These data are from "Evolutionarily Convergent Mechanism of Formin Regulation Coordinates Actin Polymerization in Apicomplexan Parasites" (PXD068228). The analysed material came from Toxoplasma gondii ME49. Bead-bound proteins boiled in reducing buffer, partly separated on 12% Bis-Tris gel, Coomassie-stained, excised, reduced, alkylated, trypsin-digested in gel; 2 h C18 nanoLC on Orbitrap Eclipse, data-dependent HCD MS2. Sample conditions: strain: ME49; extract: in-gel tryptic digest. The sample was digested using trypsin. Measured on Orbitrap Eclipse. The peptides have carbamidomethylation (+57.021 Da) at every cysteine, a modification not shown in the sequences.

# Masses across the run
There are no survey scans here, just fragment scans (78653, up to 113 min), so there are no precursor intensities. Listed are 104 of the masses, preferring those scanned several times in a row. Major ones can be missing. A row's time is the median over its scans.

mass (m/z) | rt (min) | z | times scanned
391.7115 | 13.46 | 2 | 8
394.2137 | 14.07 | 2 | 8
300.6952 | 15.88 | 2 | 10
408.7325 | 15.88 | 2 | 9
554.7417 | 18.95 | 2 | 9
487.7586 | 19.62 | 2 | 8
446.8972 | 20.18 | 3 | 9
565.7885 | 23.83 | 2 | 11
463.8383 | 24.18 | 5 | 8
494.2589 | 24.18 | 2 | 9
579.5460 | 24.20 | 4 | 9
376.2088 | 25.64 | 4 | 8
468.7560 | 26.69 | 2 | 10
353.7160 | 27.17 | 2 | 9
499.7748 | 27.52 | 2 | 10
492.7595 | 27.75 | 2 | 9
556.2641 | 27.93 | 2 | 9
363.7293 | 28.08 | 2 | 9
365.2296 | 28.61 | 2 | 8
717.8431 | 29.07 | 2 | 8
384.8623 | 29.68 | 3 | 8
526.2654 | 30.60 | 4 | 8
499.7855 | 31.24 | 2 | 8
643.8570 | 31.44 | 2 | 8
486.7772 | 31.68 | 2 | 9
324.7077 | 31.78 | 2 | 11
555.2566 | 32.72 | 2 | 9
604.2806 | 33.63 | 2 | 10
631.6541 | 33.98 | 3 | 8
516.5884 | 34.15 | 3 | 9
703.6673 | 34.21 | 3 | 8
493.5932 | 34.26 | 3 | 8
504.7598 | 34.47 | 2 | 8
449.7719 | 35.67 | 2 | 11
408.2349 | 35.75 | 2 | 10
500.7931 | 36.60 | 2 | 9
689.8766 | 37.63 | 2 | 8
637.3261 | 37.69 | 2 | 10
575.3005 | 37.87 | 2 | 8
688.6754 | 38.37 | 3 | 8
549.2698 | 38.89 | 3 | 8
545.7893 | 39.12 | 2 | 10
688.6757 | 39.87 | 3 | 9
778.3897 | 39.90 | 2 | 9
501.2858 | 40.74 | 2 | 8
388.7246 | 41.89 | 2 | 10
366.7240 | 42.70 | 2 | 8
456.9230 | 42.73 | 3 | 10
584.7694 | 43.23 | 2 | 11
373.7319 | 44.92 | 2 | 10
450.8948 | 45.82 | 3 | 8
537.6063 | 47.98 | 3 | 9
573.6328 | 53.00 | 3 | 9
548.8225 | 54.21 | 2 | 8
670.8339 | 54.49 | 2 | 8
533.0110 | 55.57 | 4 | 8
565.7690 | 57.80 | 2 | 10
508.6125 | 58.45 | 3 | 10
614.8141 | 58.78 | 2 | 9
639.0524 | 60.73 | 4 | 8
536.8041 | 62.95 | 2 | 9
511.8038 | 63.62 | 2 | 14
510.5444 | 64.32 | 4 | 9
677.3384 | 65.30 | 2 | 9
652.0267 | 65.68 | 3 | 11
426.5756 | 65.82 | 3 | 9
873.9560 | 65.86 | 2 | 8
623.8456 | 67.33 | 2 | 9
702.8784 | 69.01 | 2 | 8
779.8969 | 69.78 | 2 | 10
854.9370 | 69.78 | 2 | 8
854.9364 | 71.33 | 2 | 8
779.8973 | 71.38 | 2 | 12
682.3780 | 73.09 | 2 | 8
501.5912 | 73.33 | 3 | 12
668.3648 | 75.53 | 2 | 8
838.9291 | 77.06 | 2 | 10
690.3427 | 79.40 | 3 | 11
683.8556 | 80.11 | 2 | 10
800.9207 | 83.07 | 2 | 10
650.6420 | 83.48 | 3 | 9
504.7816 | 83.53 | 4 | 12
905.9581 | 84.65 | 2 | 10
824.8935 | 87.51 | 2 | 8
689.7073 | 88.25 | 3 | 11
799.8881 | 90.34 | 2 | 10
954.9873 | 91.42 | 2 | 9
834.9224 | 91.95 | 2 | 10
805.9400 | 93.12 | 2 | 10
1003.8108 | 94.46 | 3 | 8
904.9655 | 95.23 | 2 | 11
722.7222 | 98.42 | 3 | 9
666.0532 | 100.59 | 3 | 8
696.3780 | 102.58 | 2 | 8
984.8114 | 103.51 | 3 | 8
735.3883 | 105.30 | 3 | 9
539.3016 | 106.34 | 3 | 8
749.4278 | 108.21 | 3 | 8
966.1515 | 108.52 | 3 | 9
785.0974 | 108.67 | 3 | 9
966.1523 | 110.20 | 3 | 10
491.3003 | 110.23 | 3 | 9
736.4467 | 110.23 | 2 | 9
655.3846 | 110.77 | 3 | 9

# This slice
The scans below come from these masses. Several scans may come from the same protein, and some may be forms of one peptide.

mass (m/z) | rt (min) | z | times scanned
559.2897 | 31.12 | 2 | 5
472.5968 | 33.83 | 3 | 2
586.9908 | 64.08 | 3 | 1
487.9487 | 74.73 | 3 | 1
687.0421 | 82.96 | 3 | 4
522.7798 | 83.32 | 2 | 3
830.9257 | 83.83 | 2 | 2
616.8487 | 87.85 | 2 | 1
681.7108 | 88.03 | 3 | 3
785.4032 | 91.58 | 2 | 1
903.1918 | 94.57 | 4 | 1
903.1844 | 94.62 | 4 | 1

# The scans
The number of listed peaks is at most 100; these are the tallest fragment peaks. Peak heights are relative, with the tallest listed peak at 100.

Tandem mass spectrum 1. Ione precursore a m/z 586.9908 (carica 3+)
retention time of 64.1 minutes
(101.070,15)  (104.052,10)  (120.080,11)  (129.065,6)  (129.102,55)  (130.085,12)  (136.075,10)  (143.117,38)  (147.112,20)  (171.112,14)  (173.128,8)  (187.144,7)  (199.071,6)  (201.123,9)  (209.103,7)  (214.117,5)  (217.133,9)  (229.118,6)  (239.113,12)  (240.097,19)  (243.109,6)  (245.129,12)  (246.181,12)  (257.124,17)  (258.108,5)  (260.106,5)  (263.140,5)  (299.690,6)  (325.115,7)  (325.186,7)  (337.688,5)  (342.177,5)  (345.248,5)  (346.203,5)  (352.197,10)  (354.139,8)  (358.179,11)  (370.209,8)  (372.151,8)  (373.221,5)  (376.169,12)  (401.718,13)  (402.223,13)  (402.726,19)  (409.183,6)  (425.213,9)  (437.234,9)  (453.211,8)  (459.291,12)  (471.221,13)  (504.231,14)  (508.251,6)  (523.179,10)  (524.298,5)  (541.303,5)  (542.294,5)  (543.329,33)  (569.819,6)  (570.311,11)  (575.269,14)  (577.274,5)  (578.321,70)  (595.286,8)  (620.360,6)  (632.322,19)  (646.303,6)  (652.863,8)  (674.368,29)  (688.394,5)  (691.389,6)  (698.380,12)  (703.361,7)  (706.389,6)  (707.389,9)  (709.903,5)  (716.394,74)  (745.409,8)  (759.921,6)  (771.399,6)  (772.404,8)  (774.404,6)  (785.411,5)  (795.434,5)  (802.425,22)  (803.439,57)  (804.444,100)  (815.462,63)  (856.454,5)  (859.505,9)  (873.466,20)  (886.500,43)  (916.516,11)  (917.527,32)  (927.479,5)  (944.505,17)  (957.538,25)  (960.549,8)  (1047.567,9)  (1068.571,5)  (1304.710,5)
Candidates, best first:
1) GLKPFMQAAVEQNVVK | 0.99
Fragment matches: imm(Q) (101.07), imm(M) (104.05), imm(F) (120.08), y1-H2O (129.10), y1-NH3 (130.09), a2 (143.12), y1 (147.11), b2 (171.11), y3++ (173.13), y2 (246.18), b6++ (337.69), internal QNV (342.18), y3 (345.25), internal EQN-H2O (354.14), internal QAAV (370.21), internal EQN (372.15), internal KPF (373.22), internal PFM (376.17), b7++ (401.72), b8++ (437.23), y4 (459.29), internal VEQN (471.22), internal PFMQ (504.23), b5 (543.33), internal PFMQAA (646.30), b6 (674.37), y6-H2O (698.38), y6 (716.39), b7 (802.43), y7 (815.46), b8 (873.47), y8 (886.50), b9-NH3 (927.48), b9 (944.51), y9 (957.54), y10-NH3 (1068.57)
Another precursor seems to contribute: AHEAVSMTTLSGLSTSANQALKK (4+, m/z 587.06): b2 (209.10), b4 (409.18), b5 (508.25), b6 (595.29), y9 (960.55), y13 (1304.71)

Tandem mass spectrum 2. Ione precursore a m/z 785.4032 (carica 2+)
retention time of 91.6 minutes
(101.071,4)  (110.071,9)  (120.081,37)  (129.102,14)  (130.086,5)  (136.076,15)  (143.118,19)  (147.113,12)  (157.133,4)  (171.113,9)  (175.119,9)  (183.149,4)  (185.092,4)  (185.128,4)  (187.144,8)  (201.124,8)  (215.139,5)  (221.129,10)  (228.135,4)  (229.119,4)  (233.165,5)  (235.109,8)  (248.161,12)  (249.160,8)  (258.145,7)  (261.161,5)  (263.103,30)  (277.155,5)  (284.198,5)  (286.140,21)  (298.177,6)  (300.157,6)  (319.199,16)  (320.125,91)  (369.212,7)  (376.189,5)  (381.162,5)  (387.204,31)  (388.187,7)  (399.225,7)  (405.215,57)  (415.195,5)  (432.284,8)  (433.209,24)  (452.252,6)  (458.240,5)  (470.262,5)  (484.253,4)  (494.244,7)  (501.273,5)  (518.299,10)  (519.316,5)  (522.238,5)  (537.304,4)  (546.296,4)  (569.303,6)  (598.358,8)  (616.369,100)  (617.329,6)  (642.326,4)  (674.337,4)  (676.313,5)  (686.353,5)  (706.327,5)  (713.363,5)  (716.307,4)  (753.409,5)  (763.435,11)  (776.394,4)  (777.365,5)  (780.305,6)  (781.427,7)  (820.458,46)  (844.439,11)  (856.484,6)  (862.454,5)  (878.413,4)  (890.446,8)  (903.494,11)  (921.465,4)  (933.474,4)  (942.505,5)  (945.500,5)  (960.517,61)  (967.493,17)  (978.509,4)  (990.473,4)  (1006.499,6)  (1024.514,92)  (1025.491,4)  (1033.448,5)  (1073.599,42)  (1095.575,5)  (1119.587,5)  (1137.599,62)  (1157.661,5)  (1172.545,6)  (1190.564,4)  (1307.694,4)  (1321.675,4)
Candidates, best first:
1) FDGILGM(+15.99)GFPSLATK | 0.99
Fragment matches: imm(F) (120.08), y1-H2O (129.10), y1-NH3 (130.09), internal GI-CO (143.12), y1 (147.11), internal LA-CO (157.13), internal GI (171.11), internal PS (185.09), internal LA (185.13), internal SL (201.12), a2 (235.11), y2 (248.16), b2 (263.10), internal GIL (284.20), internal DGI (286.14), internal PSL (298.18), y3 (319.20), b3 (320.13), internal PSLA (369.21), internal DGIL (399.23), a4 (405.22), b4-H2O (415.20), y4 (432.28), b4 (433.21), y9-CH4SO++ (452.25), internal PSLAT (470.26), y9++ (484.25), a5 (518.30), y5 (519.32), y11-CH4SO++ (537.30), b5 (546.30), y11++ (569.30), y6-H2O (598.36), y6 (616.37), y12-NH3++ (617.33), b7-CH4SO (686.35), precursor-CH4SO++ (753.41), y7 (763.44), precursor-H2O++ (776.39), y8 (820.46), b9-CH4SO (890.45), y9-CH4SO (903.49), y10-CH4SO (960.52), y9 (967.49), y10-H2O (1006.50), y10 (1024.51), y11-CH4SO (1073.60), y11-H2O (1119.59), y11 (1137.60), y13 (1307.69)

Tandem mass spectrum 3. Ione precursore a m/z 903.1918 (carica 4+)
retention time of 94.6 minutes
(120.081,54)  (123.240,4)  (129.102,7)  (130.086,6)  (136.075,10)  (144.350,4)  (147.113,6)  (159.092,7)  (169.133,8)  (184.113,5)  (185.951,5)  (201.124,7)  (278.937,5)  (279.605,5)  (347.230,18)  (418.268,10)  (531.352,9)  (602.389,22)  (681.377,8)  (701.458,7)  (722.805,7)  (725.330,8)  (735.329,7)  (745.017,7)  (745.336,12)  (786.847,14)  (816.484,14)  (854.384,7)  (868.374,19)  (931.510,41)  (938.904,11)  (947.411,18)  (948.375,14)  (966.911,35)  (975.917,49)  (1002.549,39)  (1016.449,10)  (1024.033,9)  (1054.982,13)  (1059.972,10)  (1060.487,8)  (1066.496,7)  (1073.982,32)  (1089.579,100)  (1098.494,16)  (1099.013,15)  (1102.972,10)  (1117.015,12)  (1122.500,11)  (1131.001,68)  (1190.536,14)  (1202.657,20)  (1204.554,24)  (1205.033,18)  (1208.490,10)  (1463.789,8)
Candidates, best first:
1) SDTYHADGTPYHVQYASGPVGGFLSADDVALASLK | 0.99
Fragment matches: imm(F) (120.08), y1-H2O (129.10), y1-NH3 (130.09), imm(Y) (136.08), y1 (147.11), y4-NH3++ (201.12), y3 (347.23), y4 (418.27), y5 (531.35), y6 (602.39), y7 (701.46), b13++ (722.81), b21+++ (735.33), b14++ (786.85), y8 (816.48), b15++ (868.37), y9 (931.51), b17-NH3++ (938.90), b17++ (947.41), b9 (948.38), b18-H2O++ (966.91), b18++ (975.92), y10 (1002.55), b20++ (1073.98), y11 (1089.58), b22-NH3++ (1122.50), b22++ (1131.00), y12 (1202.66), b11 (1208.49), y15 (1463.79)

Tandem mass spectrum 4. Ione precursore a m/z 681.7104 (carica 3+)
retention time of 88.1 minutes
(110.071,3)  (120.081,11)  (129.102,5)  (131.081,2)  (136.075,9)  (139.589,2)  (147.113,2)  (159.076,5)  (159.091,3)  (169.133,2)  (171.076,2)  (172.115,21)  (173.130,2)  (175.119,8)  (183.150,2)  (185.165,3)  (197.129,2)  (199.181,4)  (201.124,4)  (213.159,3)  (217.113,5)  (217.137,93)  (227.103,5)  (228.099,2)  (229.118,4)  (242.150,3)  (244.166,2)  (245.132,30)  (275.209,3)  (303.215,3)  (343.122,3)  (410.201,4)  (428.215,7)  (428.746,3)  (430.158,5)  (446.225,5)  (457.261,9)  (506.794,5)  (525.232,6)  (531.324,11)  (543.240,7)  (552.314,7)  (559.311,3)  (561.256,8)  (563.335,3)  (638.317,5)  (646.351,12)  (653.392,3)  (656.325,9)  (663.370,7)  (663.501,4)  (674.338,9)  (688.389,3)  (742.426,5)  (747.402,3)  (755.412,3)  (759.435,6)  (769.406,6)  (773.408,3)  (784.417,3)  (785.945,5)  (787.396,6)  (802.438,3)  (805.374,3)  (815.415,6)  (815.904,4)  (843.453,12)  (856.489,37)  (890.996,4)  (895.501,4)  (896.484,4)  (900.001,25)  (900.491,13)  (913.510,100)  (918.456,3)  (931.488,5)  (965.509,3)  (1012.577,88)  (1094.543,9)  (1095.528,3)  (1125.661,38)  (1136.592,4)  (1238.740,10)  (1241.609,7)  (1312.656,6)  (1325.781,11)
Candidates, best first:
1) MIIDSGTSLIVGPLDEVKR | 0.99
Fragment matches: internal GT-CO (131.08), internal GT (159.08), internal SL-CO (173.13), y1 (175.12), internal IV-CO (185.17), internal SL (201.12), internal IV (213.16), a2 (217.14), internal ID (229.12), b2 (245.13), y2 (303.22), y7++ (428.75), y8++ (457.26), y9++ (506.79), y4 (531.32), y10++ (563.34), y5 (646.35), y14++ (742.43), y6 (759.44), y15++ (785.95), b8 (805.37), y16++ (843.45), y7 (856.49), y17-H2O++ (891.00), y8-H2O (895.50), y8-NH3 (896.48), y17++ (900.00), y8 (913.51), b9 (918.46), y9 (1012.58), y10 (1125.66), y11 (1238.74), y12 (1325.78)

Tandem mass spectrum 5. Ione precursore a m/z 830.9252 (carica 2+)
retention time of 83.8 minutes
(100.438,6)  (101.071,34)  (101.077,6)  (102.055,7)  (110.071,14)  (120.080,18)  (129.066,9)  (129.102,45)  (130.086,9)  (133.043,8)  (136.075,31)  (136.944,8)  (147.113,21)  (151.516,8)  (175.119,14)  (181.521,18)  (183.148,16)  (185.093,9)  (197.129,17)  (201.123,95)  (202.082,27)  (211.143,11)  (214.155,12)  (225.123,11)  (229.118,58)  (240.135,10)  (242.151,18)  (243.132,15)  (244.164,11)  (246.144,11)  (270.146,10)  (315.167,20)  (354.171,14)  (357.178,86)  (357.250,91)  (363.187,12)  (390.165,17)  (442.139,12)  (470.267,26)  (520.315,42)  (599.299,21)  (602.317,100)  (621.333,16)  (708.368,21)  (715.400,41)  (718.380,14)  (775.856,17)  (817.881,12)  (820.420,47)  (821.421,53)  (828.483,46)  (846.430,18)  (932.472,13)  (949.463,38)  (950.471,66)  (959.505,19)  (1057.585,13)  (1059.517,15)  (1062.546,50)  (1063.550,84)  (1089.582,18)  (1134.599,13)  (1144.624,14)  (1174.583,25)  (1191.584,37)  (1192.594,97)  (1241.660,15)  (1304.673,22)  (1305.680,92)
Candidates, best first:
1) DLQLEIEGQDYPIK | 0.99
Fragment matches: imm(Q) (101.07), imm(E) (102.06), y1-H2O (129.10), y1-NH3 (130.09), imm(Y) (136.08), y1 (147.11), a2 (201.12), b2 (229.12), b3 (357.18), y3 (357.25), b4 (470.27), y4 (520.32), b5 (599.30), y7 (820.42), y8 (949.46), y9 (1062.55), y10 (1191.58), y11 (1304.67)

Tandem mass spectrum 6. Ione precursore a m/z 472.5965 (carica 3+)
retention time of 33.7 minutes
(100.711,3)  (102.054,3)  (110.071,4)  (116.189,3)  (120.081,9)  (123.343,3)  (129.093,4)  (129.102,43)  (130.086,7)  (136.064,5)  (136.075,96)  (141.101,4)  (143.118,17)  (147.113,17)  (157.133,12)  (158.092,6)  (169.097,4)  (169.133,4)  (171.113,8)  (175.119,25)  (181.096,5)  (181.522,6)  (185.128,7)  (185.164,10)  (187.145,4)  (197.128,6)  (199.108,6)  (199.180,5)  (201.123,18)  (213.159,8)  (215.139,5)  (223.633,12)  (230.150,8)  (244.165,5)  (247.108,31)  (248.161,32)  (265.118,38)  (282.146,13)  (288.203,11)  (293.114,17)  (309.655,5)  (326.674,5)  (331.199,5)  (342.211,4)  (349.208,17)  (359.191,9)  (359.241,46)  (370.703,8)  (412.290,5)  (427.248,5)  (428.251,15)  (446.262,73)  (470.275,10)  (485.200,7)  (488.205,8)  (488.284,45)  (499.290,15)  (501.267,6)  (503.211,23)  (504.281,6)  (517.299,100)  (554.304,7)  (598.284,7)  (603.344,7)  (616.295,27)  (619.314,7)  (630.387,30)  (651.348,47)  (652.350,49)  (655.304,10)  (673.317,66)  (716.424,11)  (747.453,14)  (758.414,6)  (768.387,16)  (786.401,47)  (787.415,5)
Candidates, best first:
1) GLKSDGDLIAPTTK | 0.98
Fragment matches: y1-H2O (129.10), y1-NH3 (130.09), b3-H2O++ (141.10), a2 (143.12), y1 (147.11), b2 (171.11), y4++ (223.63), y2-H2O (230.15), y2 (248.16), y3-H2O (331.20), y3 (349.21), y4-H2O (428.25), y4 (446.26), y5-H2O (499.29), b5 (501.27), y5 (517.30), y6 (630.39), b7-H2O (655.30), b7 (673.32), b8-H2O (768.39), b8 (786.40)

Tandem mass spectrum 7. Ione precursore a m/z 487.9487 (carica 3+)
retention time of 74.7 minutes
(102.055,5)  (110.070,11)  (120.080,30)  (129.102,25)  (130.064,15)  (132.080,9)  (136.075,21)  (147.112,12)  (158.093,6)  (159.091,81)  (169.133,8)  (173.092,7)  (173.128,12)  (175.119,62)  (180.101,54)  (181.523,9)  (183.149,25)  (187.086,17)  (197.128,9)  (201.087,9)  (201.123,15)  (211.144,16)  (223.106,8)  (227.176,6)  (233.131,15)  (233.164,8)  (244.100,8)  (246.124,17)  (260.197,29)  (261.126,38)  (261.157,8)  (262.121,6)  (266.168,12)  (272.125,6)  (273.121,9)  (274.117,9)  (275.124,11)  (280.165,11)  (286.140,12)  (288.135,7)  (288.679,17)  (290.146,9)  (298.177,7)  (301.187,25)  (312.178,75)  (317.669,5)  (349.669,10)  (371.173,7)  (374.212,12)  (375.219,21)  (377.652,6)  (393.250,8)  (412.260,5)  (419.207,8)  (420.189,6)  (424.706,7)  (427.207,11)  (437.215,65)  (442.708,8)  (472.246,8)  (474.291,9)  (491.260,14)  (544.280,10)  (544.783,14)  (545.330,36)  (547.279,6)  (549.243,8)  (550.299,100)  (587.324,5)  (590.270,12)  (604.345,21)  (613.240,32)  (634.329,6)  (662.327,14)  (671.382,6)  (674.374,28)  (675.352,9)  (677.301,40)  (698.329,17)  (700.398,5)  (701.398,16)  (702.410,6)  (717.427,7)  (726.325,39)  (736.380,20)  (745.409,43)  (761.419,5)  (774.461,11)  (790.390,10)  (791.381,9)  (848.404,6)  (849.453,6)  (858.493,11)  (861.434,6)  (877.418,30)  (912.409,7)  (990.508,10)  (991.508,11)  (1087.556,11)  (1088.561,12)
Candidates, best first:
1) TKNFLLAEAVDLK | 0.99
Fragment matches: imm(E) (102.06), imm(F) (120.08), y1-H2O (129.10), y1 (147.11), y2 (260.20), y3 (375.22), y4 (474.29), b4 (491.26), y5 (545.33), b5-NH3 (587.32), b5 (604.35), y6 (674.37), b6-NH3 (700.40), b6 (717.43), y7 (745.41), y8 (858.49)
Another precursor seems to contribute: GVDHGM(+15.99)LWLFDR (3+, m/z 487.90): y1 (175.12), b3 (272.13), y2 (290.15), y3 (437.22), y4 (550.30), b6 (613.24), b7 (726.33), y5 (736.38)

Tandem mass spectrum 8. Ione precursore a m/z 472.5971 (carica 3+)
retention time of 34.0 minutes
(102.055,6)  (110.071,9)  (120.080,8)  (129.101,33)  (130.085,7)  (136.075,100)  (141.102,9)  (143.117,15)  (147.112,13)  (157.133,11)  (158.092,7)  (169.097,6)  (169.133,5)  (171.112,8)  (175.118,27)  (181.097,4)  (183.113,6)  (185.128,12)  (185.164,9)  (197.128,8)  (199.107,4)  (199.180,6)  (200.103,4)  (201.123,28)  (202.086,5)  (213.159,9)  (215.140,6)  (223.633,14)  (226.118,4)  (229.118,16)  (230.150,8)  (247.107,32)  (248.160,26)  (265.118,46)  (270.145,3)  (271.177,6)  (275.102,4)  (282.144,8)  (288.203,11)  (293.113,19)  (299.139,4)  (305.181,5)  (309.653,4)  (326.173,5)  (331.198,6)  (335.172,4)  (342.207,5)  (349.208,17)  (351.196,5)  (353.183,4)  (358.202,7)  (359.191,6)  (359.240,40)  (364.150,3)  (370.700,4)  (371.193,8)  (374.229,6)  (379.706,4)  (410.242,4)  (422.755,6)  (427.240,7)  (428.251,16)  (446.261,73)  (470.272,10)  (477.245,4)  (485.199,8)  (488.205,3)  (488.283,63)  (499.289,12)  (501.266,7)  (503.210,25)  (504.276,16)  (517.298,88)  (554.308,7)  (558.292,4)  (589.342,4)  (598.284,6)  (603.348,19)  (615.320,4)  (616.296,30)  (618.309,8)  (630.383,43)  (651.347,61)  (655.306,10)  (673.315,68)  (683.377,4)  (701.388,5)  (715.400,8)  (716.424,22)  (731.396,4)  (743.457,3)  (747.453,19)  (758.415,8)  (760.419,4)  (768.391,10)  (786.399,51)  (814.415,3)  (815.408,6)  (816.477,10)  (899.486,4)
Same precursor as scan 6 and at about the same time. Shared peaks include scan 6's b8, y1, y2, y3, y4, y4++, y5 and y6.
Candidates, best first:
1) GLKSDGDLIAPTTK | 0.99
Fragment matches: y1-H2O (129.10), y1-NH3 (130.09), b3-H2O++ (141.10), a2 (143.12), y1 (147.11), b2 (171.11), y4++ (223.63), y2-H2O (230.15), y2 (248.16), internal APT (270.15), y3-H2O (331.20), y3 (349.21), internal APTT (371.19), y4-H2O (428.25), y4 (446.26), b10-NH3++ (477.25), y5-H2O (499.29), b5 (501.27), y5 (517.30), b6 (558.29), y6 (630.38), b7-H2O (655.31), b7 (673.32), b8-H2O (768.39), b8 (786.40), b9 (899.49)

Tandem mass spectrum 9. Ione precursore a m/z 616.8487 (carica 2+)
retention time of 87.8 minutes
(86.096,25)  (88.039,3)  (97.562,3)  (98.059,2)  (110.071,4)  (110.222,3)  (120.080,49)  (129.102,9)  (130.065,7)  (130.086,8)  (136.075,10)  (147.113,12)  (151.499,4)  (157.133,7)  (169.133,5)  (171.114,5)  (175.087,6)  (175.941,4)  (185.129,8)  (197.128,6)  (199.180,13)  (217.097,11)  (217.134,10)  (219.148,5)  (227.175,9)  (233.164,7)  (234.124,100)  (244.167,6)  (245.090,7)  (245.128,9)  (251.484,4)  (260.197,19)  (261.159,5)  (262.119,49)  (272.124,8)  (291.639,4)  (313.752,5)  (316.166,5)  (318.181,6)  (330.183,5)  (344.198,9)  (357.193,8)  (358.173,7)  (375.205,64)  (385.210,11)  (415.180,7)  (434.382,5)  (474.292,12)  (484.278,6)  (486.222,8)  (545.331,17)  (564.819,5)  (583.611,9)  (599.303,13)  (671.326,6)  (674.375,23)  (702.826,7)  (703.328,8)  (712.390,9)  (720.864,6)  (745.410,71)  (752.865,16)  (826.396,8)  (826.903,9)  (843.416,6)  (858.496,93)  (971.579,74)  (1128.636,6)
Against scan 7, the neutral mass is about 229.14 Da lighter. The peaks in common include scan 7's y1, y2, y4, y5, y6, y7 and y8. Shifted by that mass: that scan's b4 to 262.12 (b2 here), b5 to 375.21 (b3 here).
Candidates, best first:
1) NFLLAEAVDLK | 0.99
Fragment matches: imm(L/I) (86.10), imm(D) (88.04), imm(F) (120.08), y1-H2O (129.10), y1-NH3 (130.09), y1 (147.11), internal LA-CO (157.13), internal AV (171.11), internal LA (185.13), internal LL-CO (199.18), internal LL (227.18), internal FL-CO (233.16), a2 (234.12), b2-NH3 (245.09), y2 (260.20), internal FL (261.16), b2 (262.12), internal AEA (272.12), b3-H2O (357.19), b3-NH3 (358.17), b3 (375.21), internal LAEA (385.21), internal EAVD (415.18), y4 (474.29), y5 (545.33), y6 (674.38), y7 (745.41), y8 (858.50), y9 (971.58)

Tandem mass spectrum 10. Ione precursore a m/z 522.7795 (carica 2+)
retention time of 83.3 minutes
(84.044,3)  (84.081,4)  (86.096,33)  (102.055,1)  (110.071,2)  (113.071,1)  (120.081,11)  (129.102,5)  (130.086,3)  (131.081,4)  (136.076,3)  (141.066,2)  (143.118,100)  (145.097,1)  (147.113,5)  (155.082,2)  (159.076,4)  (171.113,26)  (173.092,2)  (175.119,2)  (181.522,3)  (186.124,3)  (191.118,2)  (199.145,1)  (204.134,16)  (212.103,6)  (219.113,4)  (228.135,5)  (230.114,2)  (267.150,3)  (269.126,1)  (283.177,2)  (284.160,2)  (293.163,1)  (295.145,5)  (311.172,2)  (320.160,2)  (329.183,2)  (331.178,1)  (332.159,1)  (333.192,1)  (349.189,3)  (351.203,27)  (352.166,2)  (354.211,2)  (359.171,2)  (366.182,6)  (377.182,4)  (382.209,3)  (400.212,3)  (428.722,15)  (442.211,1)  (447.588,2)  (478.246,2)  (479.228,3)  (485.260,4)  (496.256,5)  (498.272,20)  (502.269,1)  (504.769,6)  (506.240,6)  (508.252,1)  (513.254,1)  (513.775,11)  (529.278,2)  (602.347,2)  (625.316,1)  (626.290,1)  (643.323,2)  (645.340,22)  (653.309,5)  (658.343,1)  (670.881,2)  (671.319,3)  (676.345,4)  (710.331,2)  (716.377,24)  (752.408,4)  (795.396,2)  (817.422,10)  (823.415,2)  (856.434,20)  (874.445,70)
Candidates, best first:
1) GLGTAFFFGK | 0.99
Fragment matches: imm(K-NH3) (84.08), imm(L/I) (86.10), imm(F) (120.08), y1-H2O (129.10), y1-NH3 (130.09), internal GT-CO (131.08), internal GT-H2O (141.07), a2 (143.12), internal TA-CO (145.10), y1 (147.11), internal TA-H2O (155.08), internal GT (159.08), b2 (171.11), internal TA (173.09), y2-H2O (186.12), internal AF-CO (191.12), y2 (204.13), internal GTA-H2O (212.10), internal AF (219.11), b3 (228.14), internal GTA (230.11), internal FF-CO (267.15), internal FF (295.15), b4-H2O (311.17), internal TAF (320.16), b4 (329.18), y3-H2O (333.19), y3 (351.20), internal FFG (352.17), internal AFF (366.18), internal GTAF (377.18), b5-H2O (382.21), y8-H2O++ (428.72), internal FFF (442.21), y9-H2O++ (485.26), y4 (498.27), internal AFFF (513.25), precursor-H2O++ (513.78), b6-H2O (529.28), y5 (645.34), b7-H2O (676.35), y6 (716.38), y7 (817.42), b8-H2O (823.42), y8-H2O (856.43), y8 (874.45)

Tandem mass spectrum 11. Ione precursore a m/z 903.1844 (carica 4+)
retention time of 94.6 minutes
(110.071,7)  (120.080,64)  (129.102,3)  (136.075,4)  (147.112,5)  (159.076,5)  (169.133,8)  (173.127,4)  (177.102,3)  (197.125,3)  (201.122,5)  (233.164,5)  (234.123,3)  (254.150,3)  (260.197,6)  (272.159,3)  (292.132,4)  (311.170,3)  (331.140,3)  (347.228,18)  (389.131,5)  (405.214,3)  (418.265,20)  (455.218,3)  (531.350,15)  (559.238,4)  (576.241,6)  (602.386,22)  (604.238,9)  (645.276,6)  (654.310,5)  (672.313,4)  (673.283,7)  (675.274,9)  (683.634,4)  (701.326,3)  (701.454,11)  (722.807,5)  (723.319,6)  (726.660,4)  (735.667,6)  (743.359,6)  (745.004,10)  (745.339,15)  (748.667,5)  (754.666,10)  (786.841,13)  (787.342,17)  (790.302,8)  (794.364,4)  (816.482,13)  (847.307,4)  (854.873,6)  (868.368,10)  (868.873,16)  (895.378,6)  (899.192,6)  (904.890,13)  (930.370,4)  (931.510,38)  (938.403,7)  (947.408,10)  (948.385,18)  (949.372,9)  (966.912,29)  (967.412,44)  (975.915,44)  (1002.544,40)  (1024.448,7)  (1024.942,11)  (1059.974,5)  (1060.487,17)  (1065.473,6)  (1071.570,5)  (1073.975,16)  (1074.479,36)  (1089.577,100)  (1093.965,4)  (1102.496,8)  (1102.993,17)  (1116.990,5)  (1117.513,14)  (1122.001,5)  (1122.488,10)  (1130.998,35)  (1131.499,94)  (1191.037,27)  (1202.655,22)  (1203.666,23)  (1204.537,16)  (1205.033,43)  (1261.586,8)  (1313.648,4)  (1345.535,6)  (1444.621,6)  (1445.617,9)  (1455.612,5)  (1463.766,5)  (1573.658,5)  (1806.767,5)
Same precursor as scan 3 and at about the same time. Recurring here: scan 3's y6, y7, y8, y9, y10, y11, y12 and y15.
Candidates, best first:
1) SDTYHADGTPYHVQYASGPVGGFLSADDVALASLK | 0.99
Fragment matches: imm(H) (110.07), imm(F) (120.08), y1-H2O (129.10), imm(Y) (136.08), y1 (147.11), internal GT (159.08), y4-NH3++ (201.12), internal GPV (254.15), y2 (260.20), internal LSA (272.16), internal QY (292.13), internal GPVG (311.17), y3 (347.23), internal SADD (389.13), internal GFLS (405.21), y4 (418.27), y5 (531.35), a5 (576.24), y6 (602.39), b5 (604.24), b12++ (673.28), b6 (675.27), y7 (701.45), b13++ (722.81), b14++ (786.84), b14++ isotope (787.34), b7 (790.30), y8 (816.48), b15++ (868.37), b15++ isotope (868.87), b16-NH3++ (895.38), b9-H2O (930.37), y9 (931.51), b17-H2O++ (938.40), b17++ (947.41), b18-H2O++ (966.91), b18-NH3++ (967.41), b18++ (975.92), y10 (1002.54), b19++ (1024.45), b19++ isotope (1024.94), b20-NH3++ (1065.47), y11-H2O (1071.57), b20++ (1073.98), b20++ isotope (1074.48), y11 (1089.58), b21-NH3++ (1093.97), b21++ (1102.50), b21++ isotope (1102.99), b33+++ (1117.51), b22-H2O++ (1122.00), b22-NH3++ (1122.49), b22++ (1131.00), y12 (1202.66), y12 isotope (1203.67), b23++ (1204.54), b23++ isotope (1205.03), b12 (1345.54), b13 (1444.62), b13 isotope (1445.62), y15 (1463.77), b16 (1806.77)

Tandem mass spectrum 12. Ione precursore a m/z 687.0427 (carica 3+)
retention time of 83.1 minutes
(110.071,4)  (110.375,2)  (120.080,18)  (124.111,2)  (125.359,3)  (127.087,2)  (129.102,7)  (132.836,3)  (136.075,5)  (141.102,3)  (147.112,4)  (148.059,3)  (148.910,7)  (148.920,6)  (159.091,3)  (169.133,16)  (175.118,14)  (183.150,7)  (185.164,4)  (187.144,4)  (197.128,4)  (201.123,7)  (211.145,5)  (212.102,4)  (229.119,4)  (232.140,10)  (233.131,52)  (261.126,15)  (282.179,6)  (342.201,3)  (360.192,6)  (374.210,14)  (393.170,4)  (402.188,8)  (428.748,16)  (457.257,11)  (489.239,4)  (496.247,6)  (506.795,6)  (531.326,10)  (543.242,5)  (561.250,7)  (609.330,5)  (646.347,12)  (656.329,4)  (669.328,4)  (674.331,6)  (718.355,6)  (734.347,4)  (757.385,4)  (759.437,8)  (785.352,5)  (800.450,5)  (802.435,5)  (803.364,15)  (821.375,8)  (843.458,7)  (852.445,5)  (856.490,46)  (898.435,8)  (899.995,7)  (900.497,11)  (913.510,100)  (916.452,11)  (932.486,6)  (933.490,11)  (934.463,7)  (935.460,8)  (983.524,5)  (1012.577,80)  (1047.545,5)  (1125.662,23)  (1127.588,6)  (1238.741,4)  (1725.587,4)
Relative to scan 4, the neutral mass is about 16.00 Da heavier. Recurring here: that scan's y8, y8++, y9, y9++, y10, y11, y16++ and y17++. Moved by the same mass: that scan's b2 to 261.13, b8 to 821.38, b9 to 934.46.
Candidates, best first:
1) M(+15.99)IIDSGTSLIVGPLDEVKR | 0.99
Fragment matches: y1 (175.12), internal PL-CO (183.15), b2-CH4SO (197.13), internal SL (201.12), internal PL (211.15), internal ID (229.12), a2 (233.13), b2 (261.13), internal IID (342.20), b3 (374.21), y7++ (428.75), y8++ (457.26), b4 (489.24), y9++ (506.80), y4 (531.33), y5 (646.35), b7 (734.35), y6 (759.44), b8-H2O (803.36), b8 (821.38), y16++ (843.46), y7 (856.49), y17++ (900.00), y17++ isotope (900.50), y8 (913.51), b9-H2O (916.45), b9 (934.46), b9 isotope (935.46), y9 (1012.58), b10 (1047.55), y10 (1125.66), y11 (1238.74)

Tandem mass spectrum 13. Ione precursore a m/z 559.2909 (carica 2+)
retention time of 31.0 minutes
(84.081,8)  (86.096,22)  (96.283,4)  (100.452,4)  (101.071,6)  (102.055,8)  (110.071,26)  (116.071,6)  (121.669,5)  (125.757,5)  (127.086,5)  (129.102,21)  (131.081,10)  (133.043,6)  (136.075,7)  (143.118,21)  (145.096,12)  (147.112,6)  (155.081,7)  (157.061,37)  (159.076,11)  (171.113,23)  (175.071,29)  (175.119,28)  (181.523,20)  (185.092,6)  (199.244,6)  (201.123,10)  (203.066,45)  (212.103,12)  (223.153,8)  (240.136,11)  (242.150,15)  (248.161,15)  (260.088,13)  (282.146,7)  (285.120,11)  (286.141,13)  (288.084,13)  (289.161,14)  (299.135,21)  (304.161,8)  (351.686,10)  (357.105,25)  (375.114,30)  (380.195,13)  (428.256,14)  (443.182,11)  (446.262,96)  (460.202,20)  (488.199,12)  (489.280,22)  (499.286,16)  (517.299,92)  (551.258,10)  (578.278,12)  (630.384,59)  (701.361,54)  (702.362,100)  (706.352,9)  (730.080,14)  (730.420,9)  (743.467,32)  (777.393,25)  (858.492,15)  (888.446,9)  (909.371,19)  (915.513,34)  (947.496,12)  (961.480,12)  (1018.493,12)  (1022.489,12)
Against scan 6, the neutral mass is about 298.20 Da lighter. Shared peaks include that scan's y1, y2, y4, y5 and y6. Shifted by that mass: that scan's b5 to 203.07 (b2 here), b7 to 375.11 (b4 here), b8 to 488.20 (b5 here).
Candidates, best first:
1) SDGDLIAPTTK | 0.99
Fragment matches: imm(K-NH3) (84.08), imm(L/I) (86.10), y1-H2O (129.10), y1 (147.11), a2 (175.07), b2 (203.07), y2 (248.16), b3 (260.09), internal GDL (286.14), internal DGD (288.08), b4-H2O (357.11), b4 (375.11), y4-H2O (428.26), y4 (446.26), a5 (460.20), b5 (488.20), y5-H2O (499.29), y5 (517.30), y6 (630.38), y7 (743.47), y8 (858.49), y9 (915.51)

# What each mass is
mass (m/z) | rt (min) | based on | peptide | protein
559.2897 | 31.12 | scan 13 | SDGDLIAPTTK | ASP1
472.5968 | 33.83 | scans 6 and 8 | GLKSDGDLIAPTTK | ASP1
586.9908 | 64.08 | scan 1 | GLKPFMQAAVEQNVVK | ASP1
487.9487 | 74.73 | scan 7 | TKNFLLAEAVDLK | ASP1
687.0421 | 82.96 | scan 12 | M(+15.99)IIDSGTSLIVGPLDEVKR | ASP1
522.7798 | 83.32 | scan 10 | GLGTAFFFGK | ASP1
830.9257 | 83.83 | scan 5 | DLQLEIEGQDYPIK | ASP1
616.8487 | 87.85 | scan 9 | NFLLAEAVDLK | ASP1
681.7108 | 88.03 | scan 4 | MIIDSGTSLIVGPLDEVKR | ASP1
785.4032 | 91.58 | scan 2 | FDGILGM(+15.99)GFPSLATK | ASP1
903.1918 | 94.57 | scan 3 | SDTYHADGTPYHVQYASGPVGGFLSADDVALASLK | ASP1
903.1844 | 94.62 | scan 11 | SDTYHADGTPYHVQYASGPVGGFLSADDVALASLK | ASP1

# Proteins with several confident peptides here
- Scans 1, 2, 3, 4, 5, 6, 7, 8, 9, 10, 11, 12 and 13: 10 peptides of Aspartic protease 1 (ASP1, Q6PTV2). These scans cover residues 322-410, 459-491 and 521-534 of its 620 residues.